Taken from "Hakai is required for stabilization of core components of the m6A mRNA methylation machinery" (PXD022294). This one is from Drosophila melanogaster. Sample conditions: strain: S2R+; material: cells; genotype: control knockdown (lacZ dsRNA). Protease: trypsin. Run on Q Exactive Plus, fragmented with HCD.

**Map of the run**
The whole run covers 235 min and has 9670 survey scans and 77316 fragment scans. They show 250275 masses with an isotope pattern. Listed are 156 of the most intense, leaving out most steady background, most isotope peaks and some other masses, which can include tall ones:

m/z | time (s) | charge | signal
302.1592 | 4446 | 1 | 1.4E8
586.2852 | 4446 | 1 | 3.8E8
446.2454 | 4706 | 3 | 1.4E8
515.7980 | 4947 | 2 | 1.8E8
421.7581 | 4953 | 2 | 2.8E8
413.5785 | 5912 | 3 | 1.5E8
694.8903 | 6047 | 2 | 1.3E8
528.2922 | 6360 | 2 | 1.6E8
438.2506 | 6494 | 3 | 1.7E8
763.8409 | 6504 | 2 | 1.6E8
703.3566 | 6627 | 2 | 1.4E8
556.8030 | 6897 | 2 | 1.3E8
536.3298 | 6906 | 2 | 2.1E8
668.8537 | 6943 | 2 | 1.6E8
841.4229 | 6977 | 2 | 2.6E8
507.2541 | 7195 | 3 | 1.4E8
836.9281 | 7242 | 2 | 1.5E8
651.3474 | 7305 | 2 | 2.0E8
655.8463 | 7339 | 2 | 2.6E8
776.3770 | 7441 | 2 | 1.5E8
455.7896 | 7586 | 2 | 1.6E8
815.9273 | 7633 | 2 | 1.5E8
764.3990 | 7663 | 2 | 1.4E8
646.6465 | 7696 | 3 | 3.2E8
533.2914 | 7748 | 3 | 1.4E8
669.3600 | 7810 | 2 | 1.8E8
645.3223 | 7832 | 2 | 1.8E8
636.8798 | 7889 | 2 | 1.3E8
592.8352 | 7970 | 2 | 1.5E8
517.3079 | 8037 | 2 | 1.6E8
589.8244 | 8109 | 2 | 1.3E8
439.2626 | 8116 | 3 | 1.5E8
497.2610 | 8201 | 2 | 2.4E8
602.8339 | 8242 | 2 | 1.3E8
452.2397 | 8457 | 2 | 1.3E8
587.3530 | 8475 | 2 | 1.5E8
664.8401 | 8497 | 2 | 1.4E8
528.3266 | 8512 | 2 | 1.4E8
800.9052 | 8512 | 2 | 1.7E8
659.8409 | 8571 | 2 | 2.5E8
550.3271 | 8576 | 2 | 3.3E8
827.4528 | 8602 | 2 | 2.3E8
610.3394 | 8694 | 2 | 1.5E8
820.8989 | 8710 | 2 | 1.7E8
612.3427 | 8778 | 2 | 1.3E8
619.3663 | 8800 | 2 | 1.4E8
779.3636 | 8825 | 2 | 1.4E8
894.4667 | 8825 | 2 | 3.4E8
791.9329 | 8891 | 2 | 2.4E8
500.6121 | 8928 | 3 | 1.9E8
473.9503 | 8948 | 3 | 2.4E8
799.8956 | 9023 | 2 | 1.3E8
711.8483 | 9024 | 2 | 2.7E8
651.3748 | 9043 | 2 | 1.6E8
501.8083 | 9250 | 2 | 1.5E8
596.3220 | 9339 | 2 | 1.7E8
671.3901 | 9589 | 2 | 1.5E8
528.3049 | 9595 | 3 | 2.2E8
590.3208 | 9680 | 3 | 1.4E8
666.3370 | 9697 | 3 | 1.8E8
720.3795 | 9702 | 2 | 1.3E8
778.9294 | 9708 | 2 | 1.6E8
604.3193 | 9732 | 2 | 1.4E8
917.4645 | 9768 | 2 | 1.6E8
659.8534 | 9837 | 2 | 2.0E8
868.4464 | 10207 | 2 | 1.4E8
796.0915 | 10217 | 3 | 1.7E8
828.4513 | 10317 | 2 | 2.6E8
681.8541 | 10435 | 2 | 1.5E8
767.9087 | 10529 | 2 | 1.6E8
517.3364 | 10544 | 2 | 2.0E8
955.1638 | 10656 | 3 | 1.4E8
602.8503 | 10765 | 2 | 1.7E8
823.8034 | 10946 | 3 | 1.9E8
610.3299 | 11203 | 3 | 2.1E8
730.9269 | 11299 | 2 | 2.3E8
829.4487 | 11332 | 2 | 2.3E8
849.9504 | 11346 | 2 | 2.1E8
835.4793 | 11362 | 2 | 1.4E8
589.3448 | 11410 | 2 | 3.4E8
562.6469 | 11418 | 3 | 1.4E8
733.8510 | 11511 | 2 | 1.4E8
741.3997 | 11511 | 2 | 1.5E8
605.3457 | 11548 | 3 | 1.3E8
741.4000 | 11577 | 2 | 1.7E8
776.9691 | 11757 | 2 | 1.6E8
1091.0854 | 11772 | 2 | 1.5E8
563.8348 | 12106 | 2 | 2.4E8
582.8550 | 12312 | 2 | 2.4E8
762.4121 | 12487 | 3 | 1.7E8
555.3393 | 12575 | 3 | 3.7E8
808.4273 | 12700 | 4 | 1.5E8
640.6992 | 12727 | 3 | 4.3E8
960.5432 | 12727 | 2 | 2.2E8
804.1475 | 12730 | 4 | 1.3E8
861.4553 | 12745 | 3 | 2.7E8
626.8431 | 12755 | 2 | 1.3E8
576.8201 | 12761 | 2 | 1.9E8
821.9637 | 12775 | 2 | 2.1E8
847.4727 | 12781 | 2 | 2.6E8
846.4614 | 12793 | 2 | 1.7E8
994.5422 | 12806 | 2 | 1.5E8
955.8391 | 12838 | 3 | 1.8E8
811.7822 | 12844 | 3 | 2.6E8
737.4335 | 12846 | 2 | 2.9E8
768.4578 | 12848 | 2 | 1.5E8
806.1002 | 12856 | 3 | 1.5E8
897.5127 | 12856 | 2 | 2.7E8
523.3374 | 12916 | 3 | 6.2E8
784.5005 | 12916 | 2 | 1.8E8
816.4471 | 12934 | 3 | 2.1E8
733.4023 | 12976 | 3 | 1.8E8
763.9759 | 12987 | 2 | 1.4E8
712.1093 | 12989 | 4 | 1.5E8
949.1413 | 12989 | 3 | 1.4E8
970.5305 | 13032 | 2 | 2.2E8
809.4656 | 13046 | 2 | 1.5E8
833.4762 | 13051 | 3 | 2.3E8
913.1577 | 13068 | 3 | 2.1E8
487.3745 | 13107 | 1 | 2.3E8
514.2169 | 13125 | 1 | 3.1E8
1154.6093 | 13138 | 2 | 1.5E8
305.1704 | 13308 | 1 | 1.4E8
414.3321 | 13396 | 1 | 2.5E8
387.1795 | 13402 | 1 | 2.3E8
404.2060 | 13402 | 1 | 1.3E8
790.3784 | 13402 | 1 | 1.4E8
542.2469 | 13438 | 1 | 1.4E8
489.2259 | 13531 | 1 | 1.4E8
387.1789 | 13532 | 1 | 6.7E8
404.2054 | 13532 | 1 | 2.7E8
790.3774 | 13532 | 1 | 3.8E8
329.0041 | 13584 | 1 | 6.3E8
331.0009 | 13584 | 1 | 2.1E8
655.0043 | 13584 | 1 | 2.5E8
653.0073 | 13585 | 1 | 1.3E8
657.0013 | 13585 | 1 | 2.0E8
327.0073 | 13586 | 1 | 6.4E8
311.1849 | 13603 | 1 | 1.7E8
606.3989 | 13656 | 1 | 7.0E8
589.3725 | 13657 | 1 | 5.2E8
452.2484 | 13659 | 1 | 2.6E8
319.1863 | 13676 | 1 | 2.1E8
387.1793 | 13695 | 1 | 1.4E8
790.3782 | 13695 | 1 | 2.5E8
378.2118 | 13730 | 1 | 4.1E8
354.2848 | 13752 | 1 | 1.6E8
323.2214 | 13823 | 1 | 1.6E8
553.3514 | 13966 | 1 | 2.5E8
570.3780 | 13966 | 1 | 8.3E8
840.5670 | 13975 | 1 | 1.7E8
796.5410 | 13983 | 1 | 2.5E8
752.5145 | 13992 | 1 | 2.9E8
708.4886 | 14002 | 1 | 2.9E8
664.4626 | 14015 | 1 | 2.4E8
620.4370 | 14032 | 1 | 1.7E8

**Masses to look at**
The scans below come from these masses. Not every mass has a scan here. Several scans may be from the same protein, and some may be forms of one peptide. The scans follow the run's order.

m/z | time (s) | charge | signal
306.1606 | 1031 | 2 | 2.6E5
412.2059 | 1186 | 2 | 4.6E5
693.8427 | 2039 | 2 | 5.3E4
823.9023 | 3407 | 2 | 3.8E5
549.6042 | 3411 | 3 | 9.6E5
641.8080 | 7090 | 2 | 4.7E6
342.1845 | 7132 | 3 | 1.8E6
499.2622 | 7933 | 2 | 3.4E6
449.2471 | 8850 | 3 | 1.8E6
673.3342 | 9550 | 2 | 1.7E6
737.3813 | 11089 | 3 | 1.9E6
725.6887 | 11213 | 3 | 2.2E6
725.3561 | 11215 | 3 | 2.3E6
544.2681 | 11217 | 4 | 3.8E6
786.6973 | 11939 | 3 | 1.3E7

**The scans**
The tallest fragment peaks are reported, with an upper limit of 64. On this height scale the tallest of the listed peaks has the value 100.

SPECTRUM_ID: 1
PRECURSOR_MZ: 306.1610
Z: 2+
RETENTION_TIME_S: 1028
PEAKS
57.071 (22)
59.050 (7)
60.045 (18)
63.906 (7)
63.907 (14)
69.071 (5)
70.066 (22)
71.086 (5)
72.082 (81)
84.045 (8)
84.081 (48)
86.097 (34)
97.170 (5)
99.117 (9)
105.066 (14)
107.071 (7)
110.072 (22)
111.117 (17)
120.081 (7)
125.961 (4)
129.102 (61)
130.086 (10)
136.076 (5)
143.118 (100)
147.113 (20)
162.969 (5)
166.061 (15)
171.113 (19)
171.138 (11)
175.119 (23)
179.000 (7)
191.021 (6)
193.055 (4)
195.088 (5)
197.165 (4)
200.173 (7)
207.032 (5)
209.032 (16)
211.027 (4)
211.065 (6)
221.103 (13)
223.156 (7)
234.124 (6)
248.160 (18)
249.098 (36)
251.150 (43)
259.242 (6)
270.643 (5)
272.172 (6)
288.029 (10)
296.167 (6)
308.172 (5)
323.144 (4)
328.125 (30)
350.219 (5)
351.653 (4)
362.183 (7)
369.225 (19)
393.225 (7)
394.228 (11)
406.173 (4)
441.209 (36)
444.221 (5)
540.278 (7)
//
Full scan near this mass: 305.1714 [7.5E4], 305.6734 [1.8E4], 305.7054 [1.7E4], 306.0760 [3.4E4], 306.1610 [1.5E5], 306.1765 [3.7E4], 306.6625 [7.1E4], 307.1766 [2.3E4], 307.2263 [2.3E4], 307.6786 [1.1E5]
Annotated peaks: none
Proposed sequence: no peptide assigned

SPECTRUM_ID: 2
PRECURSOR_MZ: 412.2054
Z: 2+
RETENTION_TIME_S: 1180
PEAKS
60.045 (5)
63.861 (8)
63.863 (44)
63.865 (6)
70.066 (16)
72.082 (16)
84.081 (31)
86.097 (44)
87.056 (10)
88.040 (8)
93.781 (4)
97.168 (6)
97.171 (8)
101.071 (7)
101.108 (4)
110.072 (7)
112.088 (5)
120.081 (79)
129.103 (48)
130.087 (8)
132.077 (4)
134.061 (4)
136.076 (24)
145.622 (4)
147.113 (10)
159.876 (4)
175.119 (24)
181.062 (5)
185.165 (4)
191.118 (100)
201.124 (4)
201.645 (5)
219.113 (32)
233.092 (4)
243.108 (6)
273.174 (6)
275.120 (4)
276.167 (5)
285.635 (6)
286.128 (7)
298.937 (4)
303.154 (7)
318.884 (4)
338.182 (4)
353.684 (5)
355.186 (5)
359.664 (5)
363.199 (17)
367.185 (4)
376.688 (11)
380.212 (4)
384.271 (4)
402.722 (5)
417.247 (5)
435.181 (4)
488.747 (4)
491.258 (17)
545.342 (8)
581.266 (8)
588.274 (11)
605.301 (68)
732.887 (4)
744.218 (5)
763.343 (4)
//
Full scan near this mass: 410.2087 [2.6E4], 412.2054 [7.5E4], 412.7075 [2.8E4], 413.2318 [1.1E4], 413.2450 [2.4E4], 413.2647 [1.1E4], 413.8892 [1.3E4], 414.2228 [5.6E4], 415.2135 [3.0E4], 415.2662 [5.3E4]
Annotated peaks: 60.045 [Imm-S]; 87.056 [Imm-N]; 101.071 [Imm-Q]; 112.088 [Imm-R-NH3]; 120.081 [Imm-F]; 175.119 [y1]; 191.118 [a2]; 219.113 [b2]; 243.108 [int. NQ]; 276.167 [y2]; 303.154 [y5++]; 363.199 [y3]; 376.688 [y6++]; 491.258 [y4]; 588.274 [y5-NH3]; 605.301 [y5]
Proposed sequence: AFNQSTR
Match confidence: very high
Source protein: CDP-diacylglycerol--inositol 3-phosphatidyltransferase (Pis, Q8SX37)

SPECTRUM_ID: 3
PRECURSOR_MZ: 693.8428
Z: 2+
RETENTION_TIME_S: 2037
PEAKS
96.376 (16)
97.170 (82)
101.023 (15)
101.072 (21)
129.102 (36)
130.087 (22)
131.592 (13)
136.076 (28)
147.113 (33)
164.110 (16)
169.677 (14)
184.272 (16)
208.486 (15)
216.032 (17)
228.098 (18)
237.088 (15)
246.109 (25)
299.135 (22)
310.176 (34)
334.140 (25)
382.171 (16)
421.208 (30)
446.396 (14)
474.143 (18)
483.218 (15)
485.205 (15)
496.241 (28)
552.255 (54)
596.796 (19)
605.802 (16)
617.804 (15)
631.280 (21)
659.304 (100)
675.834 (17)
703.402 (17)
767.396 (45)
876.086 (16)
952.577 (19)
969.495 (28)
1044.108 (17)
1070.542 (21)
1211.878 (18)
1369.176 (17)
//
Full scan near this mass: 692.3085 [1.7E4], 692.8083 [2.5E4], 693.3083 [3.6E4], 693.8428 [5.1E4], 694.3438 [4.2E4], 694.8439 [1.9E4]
Annotated peaks: 129.102 [y1-H2O]; 130.087 [y1-NH3]; 147.113 [y1]; 228.098 [b3-H2O]; 246.109 [b3]; 299.135 [b4-H2O]; 605.802 [y12-H2O++]; 703.402 [y7-CH4SO]; 767.396 [y7]; 969.495 [y9]; 1070.542 [y10]
Proposed sequence: TGSATTTTATTM[Oxidation]VK
Match confidence: high
Source protein: Uncharacterized protein, isoform B (Nirvana, Q8IQT4)

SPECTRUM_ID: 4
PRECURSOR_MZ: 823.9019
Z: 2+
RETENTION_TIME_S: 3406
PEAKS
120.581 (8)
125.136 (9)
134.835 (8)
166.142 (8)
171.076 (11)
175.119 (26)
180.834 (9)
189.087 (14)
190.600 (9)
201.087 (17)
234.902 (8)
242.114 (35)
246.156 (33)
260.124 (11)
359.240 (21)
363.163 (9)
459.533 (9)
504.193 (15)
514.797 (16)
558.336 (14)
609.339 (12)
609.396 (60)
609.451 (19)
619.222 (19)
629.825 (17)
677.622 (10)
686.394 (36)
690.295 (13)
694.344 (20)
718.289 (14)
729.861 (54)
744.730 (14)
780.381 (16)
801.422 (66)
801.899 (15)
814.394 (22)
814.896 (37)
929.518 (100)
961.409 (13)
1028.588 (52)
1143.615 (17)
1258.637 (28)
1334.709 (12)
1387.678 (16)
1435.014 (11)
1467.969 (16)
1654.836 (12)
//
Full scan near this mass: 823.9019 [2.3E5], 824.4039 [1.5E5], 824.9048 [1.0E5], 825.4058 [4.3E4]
Annotated peaks: 171.076 [b2-H2O]; 175.119 [y1]; 189.087 [b2]; 201.087 [int. AE]; 242.114 [b3-H2O]; 246.156 [y2]; 260.124 [b3]; 359.240 [y3]; 504.193 [b5]; 514.797 [y9++]; 558.336 [y5]; 619.222 [b6]; 629.825 [y11++]; 686.394 [y6]; 690.295 [a7]; 694.344 [y12++]; 718.289 [b7]; 729.861 [y13++]; 780.381 [y14++]; 801.422 [y7]; 814.896 [precursor-H2O++]; 929.518 [y8]; 961.409 [b9]; 1028.588 [y9]; 1143.615 [y10]; 1258.637 [y11]; 1387.678 [y12]
Proposed sequence: STAEDDVKDQQAIAR
Match confidence: very high
Source protein: LD23647p (Dmel\CG5787, Q9VK59)

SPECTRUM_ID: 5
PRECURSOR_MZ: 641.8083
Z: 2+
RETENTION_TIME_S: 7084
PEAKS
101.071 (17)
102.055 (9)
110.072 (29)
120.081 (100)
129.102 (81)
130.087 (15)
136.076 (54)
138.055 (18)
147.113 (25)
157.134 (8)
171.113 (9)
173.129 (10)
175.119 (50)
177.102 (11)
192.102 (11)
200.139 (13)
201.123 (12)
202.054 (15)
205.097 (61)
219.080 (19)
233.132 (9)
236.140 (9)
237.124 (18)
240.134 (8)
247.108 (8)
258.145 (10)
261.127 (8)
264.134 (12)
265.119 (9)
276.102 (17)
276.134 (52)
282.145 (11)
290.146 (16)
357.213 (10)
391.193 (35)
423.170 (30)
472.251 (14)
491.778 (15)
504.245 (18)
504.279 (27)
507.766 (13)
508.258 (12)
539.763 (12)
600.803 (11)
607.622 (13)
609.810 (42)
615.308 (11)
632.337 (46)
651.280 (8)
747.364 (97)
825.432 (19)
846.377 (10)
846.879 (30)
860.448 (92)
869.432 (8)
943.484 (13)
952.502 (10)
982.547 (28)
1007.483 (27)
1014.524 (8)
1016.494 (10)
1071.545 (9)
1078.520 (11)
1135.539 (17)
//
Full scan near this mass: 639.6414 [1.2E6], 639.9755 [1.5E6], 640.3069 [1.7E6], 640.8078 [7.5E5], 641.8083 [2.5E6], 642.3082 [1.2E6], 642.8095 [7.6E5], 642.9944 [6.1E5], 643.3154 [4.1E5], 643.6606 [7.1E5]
Annotated peaks: 101.071 [Imm-Q]; 120.081 [Imm-F]; 175.119 [y1]; 177.102 [a2]; 205.097 [b2]; 219.080 [int. AM[Oxidation]]; 233.132 [int. M[Oxidation]L-CO]; 261.127 [int. M[Oxidation]L]; 276.102 [int. GAM[Oxidation]]; 276.134 [b3]; 290.146 [y2]; 391.193 [y3]; 423.170 [b4]; 504.245 [y8++]; 504.279 [y4]; 507.766 [y9-CH4SO++]; 539.763 [y9++]; 609.810 [precursor-CH4SO++]; 615.308 [y5-NH3]; 632.337 [y5]; 651.280 [b6]; 747.364 [y6]; 860.448 [y7]; 943.484 [y8-CH4SO]; 1007.483 [y8]; 1014.524 [y9-CH4SO]; 1071.545 [y10-CH4SO]; 1078.520 [y9]; 1135.539 [y10]
Proposed sequence: FGAM[Oxidation]LDQLTDR
Match confidence: very high
Source protein: CDP-diacylglycerol--inositol 3-phosphatidyltransferase (Pis, Q8SX37)

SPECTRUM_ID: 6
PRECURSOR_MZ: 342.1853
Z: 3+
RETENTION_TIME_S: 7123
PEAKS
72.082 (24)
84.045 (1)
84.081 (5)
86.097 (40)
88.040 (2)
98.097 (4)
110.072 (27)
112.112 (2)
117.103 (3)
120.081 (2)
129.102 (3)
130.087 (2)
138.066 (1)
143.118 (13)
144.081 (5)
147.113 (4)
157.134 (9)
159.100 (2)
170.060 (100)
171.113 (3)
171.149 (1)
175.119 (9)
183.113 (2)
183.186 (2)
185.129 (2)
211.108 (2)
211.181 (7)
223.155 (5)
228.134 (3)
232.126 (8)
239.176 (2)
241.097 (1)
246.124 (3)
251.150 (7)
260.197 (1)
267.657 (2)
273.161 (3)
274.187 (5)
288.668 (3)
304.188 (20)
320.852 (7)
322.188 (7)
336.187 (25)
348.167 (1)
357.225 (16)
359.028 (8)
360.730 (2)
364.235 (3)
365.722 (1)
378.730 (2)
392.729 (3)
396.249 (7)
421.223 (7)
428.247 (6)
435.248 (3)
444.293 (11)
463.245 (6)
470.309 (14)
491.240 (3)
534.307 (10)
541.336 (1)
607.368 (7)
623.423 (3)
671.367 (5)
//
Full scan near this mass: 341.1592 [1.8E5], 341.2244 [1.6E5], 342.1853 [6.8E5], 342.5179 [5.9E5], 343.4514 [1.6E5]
Annotated peaks: none
Proposed sequence: unknown

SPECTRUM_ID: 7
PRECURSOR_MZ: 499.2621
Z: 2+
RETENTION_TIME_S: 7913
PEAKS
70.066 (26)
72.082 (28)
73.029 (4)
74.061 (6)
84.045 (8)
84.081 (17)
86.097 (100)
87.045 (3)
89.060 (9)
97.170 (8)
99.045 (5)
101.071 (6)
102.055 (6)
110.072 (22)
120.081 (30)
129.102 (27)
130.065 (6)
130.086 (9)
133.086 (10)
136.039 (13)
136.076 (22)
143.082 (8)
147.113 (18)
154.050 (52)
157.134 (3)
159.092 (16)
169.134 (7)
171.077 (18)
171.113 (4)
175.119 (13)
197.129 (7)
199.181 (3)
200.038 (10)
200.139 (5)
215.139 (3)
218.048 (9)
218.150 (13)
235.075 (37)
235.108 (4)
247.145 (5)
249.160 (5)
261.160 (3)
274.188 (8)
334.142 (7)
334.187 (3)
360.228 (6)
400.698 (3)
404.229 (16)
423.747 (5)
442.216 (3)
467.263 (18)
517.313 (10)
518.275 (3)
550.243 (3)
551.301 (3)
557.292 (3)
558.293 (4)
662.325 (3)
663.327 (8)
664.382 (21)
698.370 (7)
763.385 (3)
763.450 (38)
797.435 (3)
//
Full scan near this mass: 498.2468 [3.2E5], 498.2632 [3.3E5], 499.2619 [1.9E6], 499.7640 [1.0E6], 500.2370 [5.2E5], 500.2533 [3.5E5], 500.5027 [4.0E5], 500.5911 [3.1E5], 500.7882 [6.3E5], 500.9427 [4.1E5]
Annotated peaks: 72.082 [Imm-V]; 84.081 [Imm-K-NH3]; 86.097 [Imm-L/I]; 120.081 [Imm-F]; 129.102 [y1-H2O]; 130.086 [y1-NH3]; 147.113 [y1]; 159.092 [Imm-W]; 171.077 [b2-CH4SO]; 200.139 [y2-H2O]; 218.150 [y2]; 235.075 [b2]; 247.145 [int. VF]; 261.160 [int. FL]; 334.142 [b3]; 360.228 [int. VFL]; 404.229 [y3]; 467.263 [precursor-CH4SO++]; 517.313 [y4]; 518.275 [int. FLWA]; 664.382 [y5]; 763.450 [y6]
Proposed sequence: SM[Oxidation]VFLWAK
Match confidence: very high
Source protein: LD23647p (Dmel\CG5787, Q9VK59)

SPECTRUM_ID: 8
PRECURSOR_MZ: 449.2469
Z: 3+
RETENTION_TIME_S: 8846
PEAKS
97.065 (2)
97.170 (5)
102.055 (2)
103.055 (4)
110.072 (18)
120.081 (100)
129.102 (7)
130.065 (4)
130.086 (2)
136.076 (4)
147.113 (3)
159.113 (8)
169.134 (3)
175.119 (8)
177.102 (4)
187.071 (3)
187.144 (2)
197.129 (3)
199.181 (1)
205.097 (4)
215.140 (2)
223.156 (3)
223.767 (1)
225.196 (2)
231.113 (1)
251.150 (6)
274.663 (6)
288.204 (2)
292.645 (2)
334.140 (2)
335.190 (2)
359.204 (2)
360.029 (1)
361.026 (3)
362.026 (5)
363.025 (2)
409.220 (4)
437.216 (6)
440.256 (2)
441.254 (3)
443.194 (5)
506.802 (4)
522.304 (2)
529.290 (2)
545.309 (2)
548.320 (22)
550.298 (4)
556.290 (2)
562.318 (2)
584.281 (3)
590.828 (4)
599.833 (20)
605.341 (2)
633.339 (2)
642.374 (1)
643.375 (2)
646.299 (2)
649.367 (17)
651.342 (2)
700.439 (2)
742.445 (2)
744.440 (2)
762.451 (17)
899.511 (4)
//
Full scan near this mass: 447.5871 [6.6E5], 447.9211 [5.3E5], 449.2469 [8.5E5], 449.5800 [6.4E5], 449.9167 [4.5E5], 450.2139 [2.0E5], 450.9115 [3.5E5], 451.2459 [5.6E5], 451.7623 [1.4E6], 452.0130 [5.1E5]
Annotated peaks: 102.055 [Imm-E]; 110.072 [Imm-H]; 120.081 [Imm-F]; 136.076 [Imm-Y]; 175.119 [y1]; 177.102 [a2]; 187.071 [int. GE]; 187.144 [int. LT-CO]; 197.129 [int. LT-H2O]; 205.097 [b2]; 215.140 [int. LT]; 223.156 [int. LH-CO]; 251.150 [int. LH]; 274.663 [y4++]; 288.204 [y2]; 292.645 [b5++]; 334.140 [b3]; 437.216 [int. GELH]; 441.254 [y7-H2O++]; 506.802 [y8++]; 548.320 [y4]; 556.290 [a5]; 562.318 [y9-H2O++]; 584.281 [b5]; 590.828 [y10-H2O++]; 599.833 [y10++]; 649.367 [y5]; 744.440 [y6-H2O]; 762.451 [y6]; 899.511 [y7]
Proposed sequence: FGELHLTPYLR
Match confidence: very high
Source protein: GATOR2 complex protein Mio (mio, Q9VQ89)

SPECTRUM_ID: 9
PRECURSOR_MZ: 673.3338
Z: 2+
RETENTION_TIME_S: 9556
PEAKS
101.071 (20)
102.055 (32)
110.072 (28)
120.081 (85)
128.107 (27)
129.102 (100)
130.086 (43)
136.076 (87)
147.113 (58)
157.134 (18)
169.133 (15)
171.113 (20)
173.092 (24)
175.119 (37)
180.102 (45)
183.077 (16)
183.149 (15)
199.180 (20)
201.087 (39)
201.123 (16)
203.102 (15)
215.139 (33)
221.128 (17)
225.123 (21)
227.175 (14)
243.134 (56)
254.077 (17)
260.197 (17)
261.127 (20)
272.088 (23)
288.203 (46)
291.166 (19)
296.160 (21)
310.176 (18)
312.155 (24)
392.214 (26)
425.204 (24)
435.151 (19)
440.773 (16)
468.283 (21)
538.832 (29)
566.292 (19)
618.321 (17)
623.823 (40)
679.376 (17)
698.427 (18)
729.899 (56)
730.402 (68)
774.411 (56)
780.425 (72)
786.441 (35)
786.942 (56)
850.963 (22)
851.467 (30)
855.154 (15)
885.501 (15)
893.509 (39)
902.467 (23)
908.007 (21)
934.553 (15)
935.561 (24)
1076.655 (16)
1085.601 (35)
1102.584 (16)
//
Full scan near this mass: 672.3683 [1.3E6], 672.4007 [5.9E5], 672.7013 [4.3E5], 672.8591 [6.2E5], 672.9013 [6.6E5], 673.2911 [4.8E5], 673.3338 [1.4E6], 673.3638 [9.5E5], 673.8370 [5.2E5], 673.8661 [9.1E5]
Annotated peaks: 136.076 [Imm-Y]; 175.119 [y1]; 272.088 [b3-H2O]; 288.203 [y2]; 435.151 [b4-H2O]; 566.292 [y4]; 679.376 [y5]; 780.425 [y6]; 893.509 [y7]
Proposed sequence: DSSYITLYDIR
Match confidence: very high
Source protein: GATOR2 complex protein Mio (mio, Q9VQ89)

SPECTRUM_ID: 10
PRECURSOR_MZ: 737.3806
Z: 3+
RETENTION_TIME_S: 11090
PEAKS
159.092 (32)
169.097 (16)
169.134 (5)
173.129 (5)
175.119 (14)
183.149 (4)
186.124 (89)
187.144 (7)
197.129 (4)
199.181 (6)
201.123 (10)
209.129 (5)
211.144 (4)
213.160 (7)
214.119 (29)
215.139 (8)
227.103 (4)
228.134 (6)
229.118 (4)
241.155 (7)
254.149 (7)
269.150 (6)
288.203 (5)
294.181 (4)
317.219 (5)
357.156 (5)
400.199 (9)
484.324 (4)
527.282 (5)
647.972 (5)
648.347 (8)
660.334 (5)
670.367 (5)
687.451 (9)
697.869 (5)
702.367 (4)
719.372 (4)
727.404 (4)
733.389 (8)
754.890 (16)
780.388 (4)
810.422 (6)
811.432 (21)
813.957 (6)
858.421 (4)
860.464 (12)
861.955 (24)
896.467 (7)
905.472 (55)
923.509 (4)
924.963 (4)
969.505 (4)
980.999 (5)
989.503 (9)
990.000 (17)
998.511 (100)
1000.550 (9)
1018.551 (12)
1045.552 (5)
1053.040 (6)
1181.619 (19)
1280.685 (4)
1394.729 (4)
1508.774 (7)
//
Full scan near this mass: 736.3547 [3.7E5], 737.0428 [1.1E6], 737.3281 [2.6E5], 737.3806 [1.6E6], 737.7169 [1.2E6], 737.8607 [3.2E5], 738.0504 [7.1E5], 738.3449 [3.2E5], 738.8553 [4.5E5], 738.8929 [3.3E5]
Annotated peaks: 159.092 [Imm-W]; 186.124 [a2]; 187.144 [int. TL-CO]; 197.129 [int. TL-H2O]; 201.123 [y4-NH3++]; 214.119 [b2]; 215.139 [int. TL]; 228.134 [int. LN]; 317.219 [y3]; 400.199 [b3]; 687.451 [y6]; 697.869 [y12++]; 754.890 [y13++]; 811.432 [y14++]; 861.955 [y15++]; 896.467 [y16-H2O++]; 905.472 [y16++]; 989.503 [y17-H2O++]; 990.000 [y17-NH3++]; 998.511 [y17++]; 1000.550 [y9-H2O]; 1018.551 [y9]; 1181.619 [y10]; 1280.685 [y11]; 1394.729 [y12]; 1508.774 [y13]
Proposed sequence: NVWSTLNNVYSEDRLTGLK picked at isotope +1
Match confidence: very high
Source protein: GATOR2 complex protein Mio (mio, Q9VQ89)

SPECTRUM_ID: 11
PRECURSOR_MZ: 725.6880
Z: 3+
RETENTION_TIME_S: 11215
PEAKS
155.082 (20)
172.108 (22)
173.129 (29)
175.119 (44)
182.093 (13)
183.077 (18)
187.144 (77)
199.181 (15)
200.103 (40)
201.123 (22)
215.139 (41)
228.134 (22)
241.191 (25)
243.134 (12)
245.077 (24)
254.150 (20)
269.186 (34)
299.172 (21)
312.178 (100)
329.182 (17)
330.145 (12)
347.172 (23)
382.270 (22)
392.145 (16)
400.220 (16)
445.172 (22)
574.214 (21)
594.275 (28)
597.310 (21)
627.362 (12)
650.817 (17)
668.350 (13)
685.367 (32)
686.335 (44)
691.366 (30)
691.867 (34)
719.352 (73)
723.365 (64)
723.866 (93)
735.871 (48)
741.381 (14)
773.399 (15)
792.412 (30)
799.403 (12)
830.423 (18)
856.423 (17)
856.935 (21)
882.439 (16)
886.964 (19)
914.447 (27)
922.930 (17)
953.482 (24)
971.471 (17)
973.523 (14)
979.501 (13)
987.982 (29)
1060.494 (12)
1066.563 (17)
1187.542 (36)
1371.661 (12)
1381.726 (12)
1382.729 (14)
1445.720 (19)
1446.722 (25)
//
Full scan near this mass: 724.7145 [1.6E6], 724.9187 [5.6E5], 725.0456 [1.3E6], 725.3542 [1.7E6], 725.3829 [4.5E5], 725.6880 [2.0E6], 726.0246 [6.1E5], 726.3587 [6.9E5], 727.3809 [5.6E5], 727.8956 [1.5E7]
Annotated peaks: 172.108 [a2]; 173.129 [int. IS-CO]; 175.119 [y1]; 182.093 [b2-H2O]; 183.077 [b2-NH3]; 200.103 [b2]; 201.123 [int. IS]; 215.139 [int. EL-CO]; 243.134 [int. EL]; 245.077 [int. DE]; 312.178 [y2]; 330.145 [b3-NH3]; 347.172 [b3]; 392.145 [int. FDE]; 445.172 [b4-NH3]; 574.214 [b5-NH3]; 594.275 [y9++]; 650.817 [y10++]; 686.335 [y11++]; 719.352 [precursor-H2O+++]; 723.365 [y5-H2O]; 735.871 [y12++]; 741.381 [y5]; 792.412 [y13++]; 856.423 [b8-H2O]; 856.935 [y14++]; 914.447 [y15++]; 971.471 [y7]; 987.982 [y16++]; 1187.542 [y9]; 1371.661 [y11]
Proposed sequence: QAFDELVAISETEWKDHR picked at isotope +1
Match confidence: very high
Source protein: LD23647p (Dmel\CG5787, Q9VK59)

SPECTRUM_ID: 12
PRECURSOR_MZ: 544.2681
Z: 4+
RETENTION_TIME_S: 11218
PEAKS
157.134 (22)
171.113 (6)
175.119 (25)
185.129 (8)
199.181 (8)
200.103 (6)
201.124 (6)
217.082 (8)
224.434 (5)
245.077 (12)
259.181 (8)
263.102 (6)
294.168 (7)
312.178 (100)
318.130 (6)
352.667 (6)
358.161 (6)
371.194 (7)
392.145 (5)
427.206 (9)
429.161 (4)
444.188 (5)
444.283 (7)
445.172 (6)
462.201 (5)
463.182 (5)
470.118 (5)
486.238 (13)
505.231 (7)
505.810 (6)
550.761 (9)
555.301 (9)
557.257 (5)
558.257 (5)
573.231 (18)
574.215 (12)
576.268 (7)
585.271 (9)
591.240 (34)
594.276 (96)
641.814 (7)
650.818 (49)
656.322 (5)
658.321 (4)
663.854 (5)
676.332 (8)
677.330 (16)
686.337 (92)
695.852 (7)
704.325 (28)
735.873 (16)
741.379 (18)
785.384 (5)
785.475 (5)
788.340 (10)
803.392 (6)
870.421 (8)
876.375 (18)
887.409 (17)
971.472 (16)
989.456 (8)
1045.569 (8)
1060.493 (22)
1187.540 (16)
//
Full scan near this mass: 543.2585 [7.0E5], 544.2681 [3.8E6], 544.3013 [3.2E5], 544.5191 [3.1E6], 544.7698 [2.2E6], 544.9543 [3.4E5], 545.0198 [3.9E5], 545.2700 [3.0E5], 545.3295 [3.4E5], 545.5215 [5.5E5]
Annotated peaks: 157.134 [int. AI-CO]; 171.113 [int. VA]; 175.119 [y1]; 185.129 [int. AI]; 200.103 [b2]; 201.124 [int. IS]; 217.082 [int. SE]; 245.077 [int. DE]; 263.102 [int. FD]; 294.168 [y2-H2O]; 312.178 [y2]; 318.130 [int. SET]; 358.161 [int. DEL]; 371.194 [y5++]; 392.145 [int. FDE]; 427.206 [y3]; 444.188 [b4-H2O]; 445.172 [b4-NH3]; 462.201 [b4]; 463.182 [int. AFDE]; 486.238 [y7++]; 505.231 [int. FDEL]; 550.761 [y8++]; 555.301 [y4]; 573.231 [b5-H2O]; 574.215 [b5-NH3]; 585.271 [y9-H2O++]; 591.240 [b5]; 594.276 [y9++]; 641.814 [y10-H2O++]; 650.818 [y10++]; 676.332 [a6]; 677.330 [y11-H2O++]; 686.337 [y11++]; 704.325 [b6]; 735.873 [y12++]; 741.379 [y5]; 785.384 [b7-H2O]; 803.392 [b7]; 870.421 [y6]; 971.472 [y7]; 1187.540 [y9]
Proposed sequence: QAFDELVAISETEWKDHR
Match confidence: very high
Source protein: LD23647p (Dmel\CG5787, Q9VK59)

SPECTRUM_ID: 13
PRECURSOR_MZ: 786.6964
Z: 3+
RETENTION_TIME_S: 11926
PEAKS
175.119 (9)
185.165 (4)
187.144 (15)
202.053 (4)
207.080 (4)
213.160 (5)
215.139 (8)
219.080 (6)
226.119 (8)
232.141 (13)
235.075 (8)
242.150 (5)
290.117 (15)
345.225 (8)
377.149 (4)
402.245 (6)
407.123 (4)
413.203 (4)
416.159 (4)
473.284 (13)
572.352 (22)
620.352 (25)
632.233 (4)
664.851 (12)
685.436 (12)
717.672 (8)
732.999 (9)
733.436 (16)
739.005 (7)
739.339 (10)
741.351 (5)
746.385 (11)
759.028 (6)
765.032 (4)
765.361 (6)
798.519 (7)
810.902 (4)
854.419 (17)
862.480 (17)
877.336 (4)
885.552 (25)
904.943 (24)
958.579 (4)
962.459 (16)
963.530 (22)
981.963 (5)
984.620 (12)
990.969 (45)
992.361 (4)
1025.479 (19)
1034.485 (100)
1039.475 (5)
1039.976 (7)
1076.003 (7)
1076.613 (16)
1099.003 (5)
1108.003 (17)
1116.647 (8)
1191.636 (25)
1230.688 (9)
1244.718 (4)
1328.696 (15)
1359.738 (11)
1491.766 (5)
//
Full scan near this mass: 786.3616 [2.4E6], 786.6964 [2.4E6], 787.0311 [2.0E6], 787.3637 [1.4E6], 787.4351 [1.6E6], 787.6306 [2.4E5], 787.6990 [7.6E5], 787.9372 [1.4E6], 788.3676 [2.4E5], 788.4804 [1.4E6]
Annotated peaks: none
Proposed sequence: not identified
A peptide near this m/z would explain some peaks: AAM[Oxidation]SGDTSEYHDLTELFQLGR [z=3] - 175.119 [y1]; 232.141 [y2]; 290.117 [b3]; 345.225 [y3]; 377.149 [b4]; 473.284 [y4]; 620.352 [y5]; 733.436 [y6]; 862.480 [y7]; 963.530 [y8]; 1076.613 [y9]; 1191.636 [y10]; 1328.696 [y11]; 1491.766 [y12]

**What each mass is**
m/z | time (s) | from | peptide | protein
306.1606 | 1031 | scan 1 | not assigned | -
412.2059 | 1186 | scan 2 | AFNQSTR | Pis
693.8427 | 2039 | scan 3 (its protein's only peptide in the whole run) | TGSATTTTATTM[Oxidation]VK | Nirvana (rests on one peptide)
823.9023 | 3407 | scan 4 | STAEDDVKDQQAIAR | LD23647p (Q9VK59)
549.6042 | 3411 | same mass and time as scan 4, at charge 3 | STAEDDVKDQQAIAR | LD23647p (Q9VK59)
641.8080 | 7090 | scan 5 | FGAM[Oxidation]LDQLTDR | Pis
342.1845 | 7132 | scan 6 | not assigned | -
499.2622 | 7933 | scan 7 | SM[Oxidation]VFLWAK | LD23647p (Q9VK59)
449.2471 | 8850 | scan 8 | FGELHLTPYLR | mio
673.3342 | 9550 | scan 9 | DSSYITLYDIR | mio
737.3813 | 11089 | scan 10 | NVWSTLNNVYSEDRLTGLK picked at isotope +1 | mio
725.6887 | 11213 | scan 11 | QAFDELVAISETEWKDHR picked at isotope +1 | LD23647p (Q9VK59)
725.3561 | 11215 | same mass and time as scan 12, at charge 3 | QAFDELVAISETEWKDHR | LD23647p (Q9VK59)
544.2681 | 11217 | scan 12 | QAFDELVAISETEWKDHR | LD23647p (Q9VK59)
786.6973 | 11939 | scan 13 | not assigned | -

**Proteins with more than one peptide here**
- Scans 2 and 5: 2 peptides of CDP-diacylglycerol--inositol 3-phosphatidyltransferase (Pis, Q8SX37). These scans cover residues 59-76 of its 224 residues.
- Scans 4, 7, 11 and 12: 3 peptides of LD23647p (Dmel\CG5787, Q9VK59). These scans cover residues 883-890, 899-913 and 926-943 of its 950 residues.
- Scans 8, 9 and 10: 3 peptides of GATOR2 complex protein Mio (mio, Q9VQ89). These scans cover residues 255-265 and 422-451 of its 867 residues.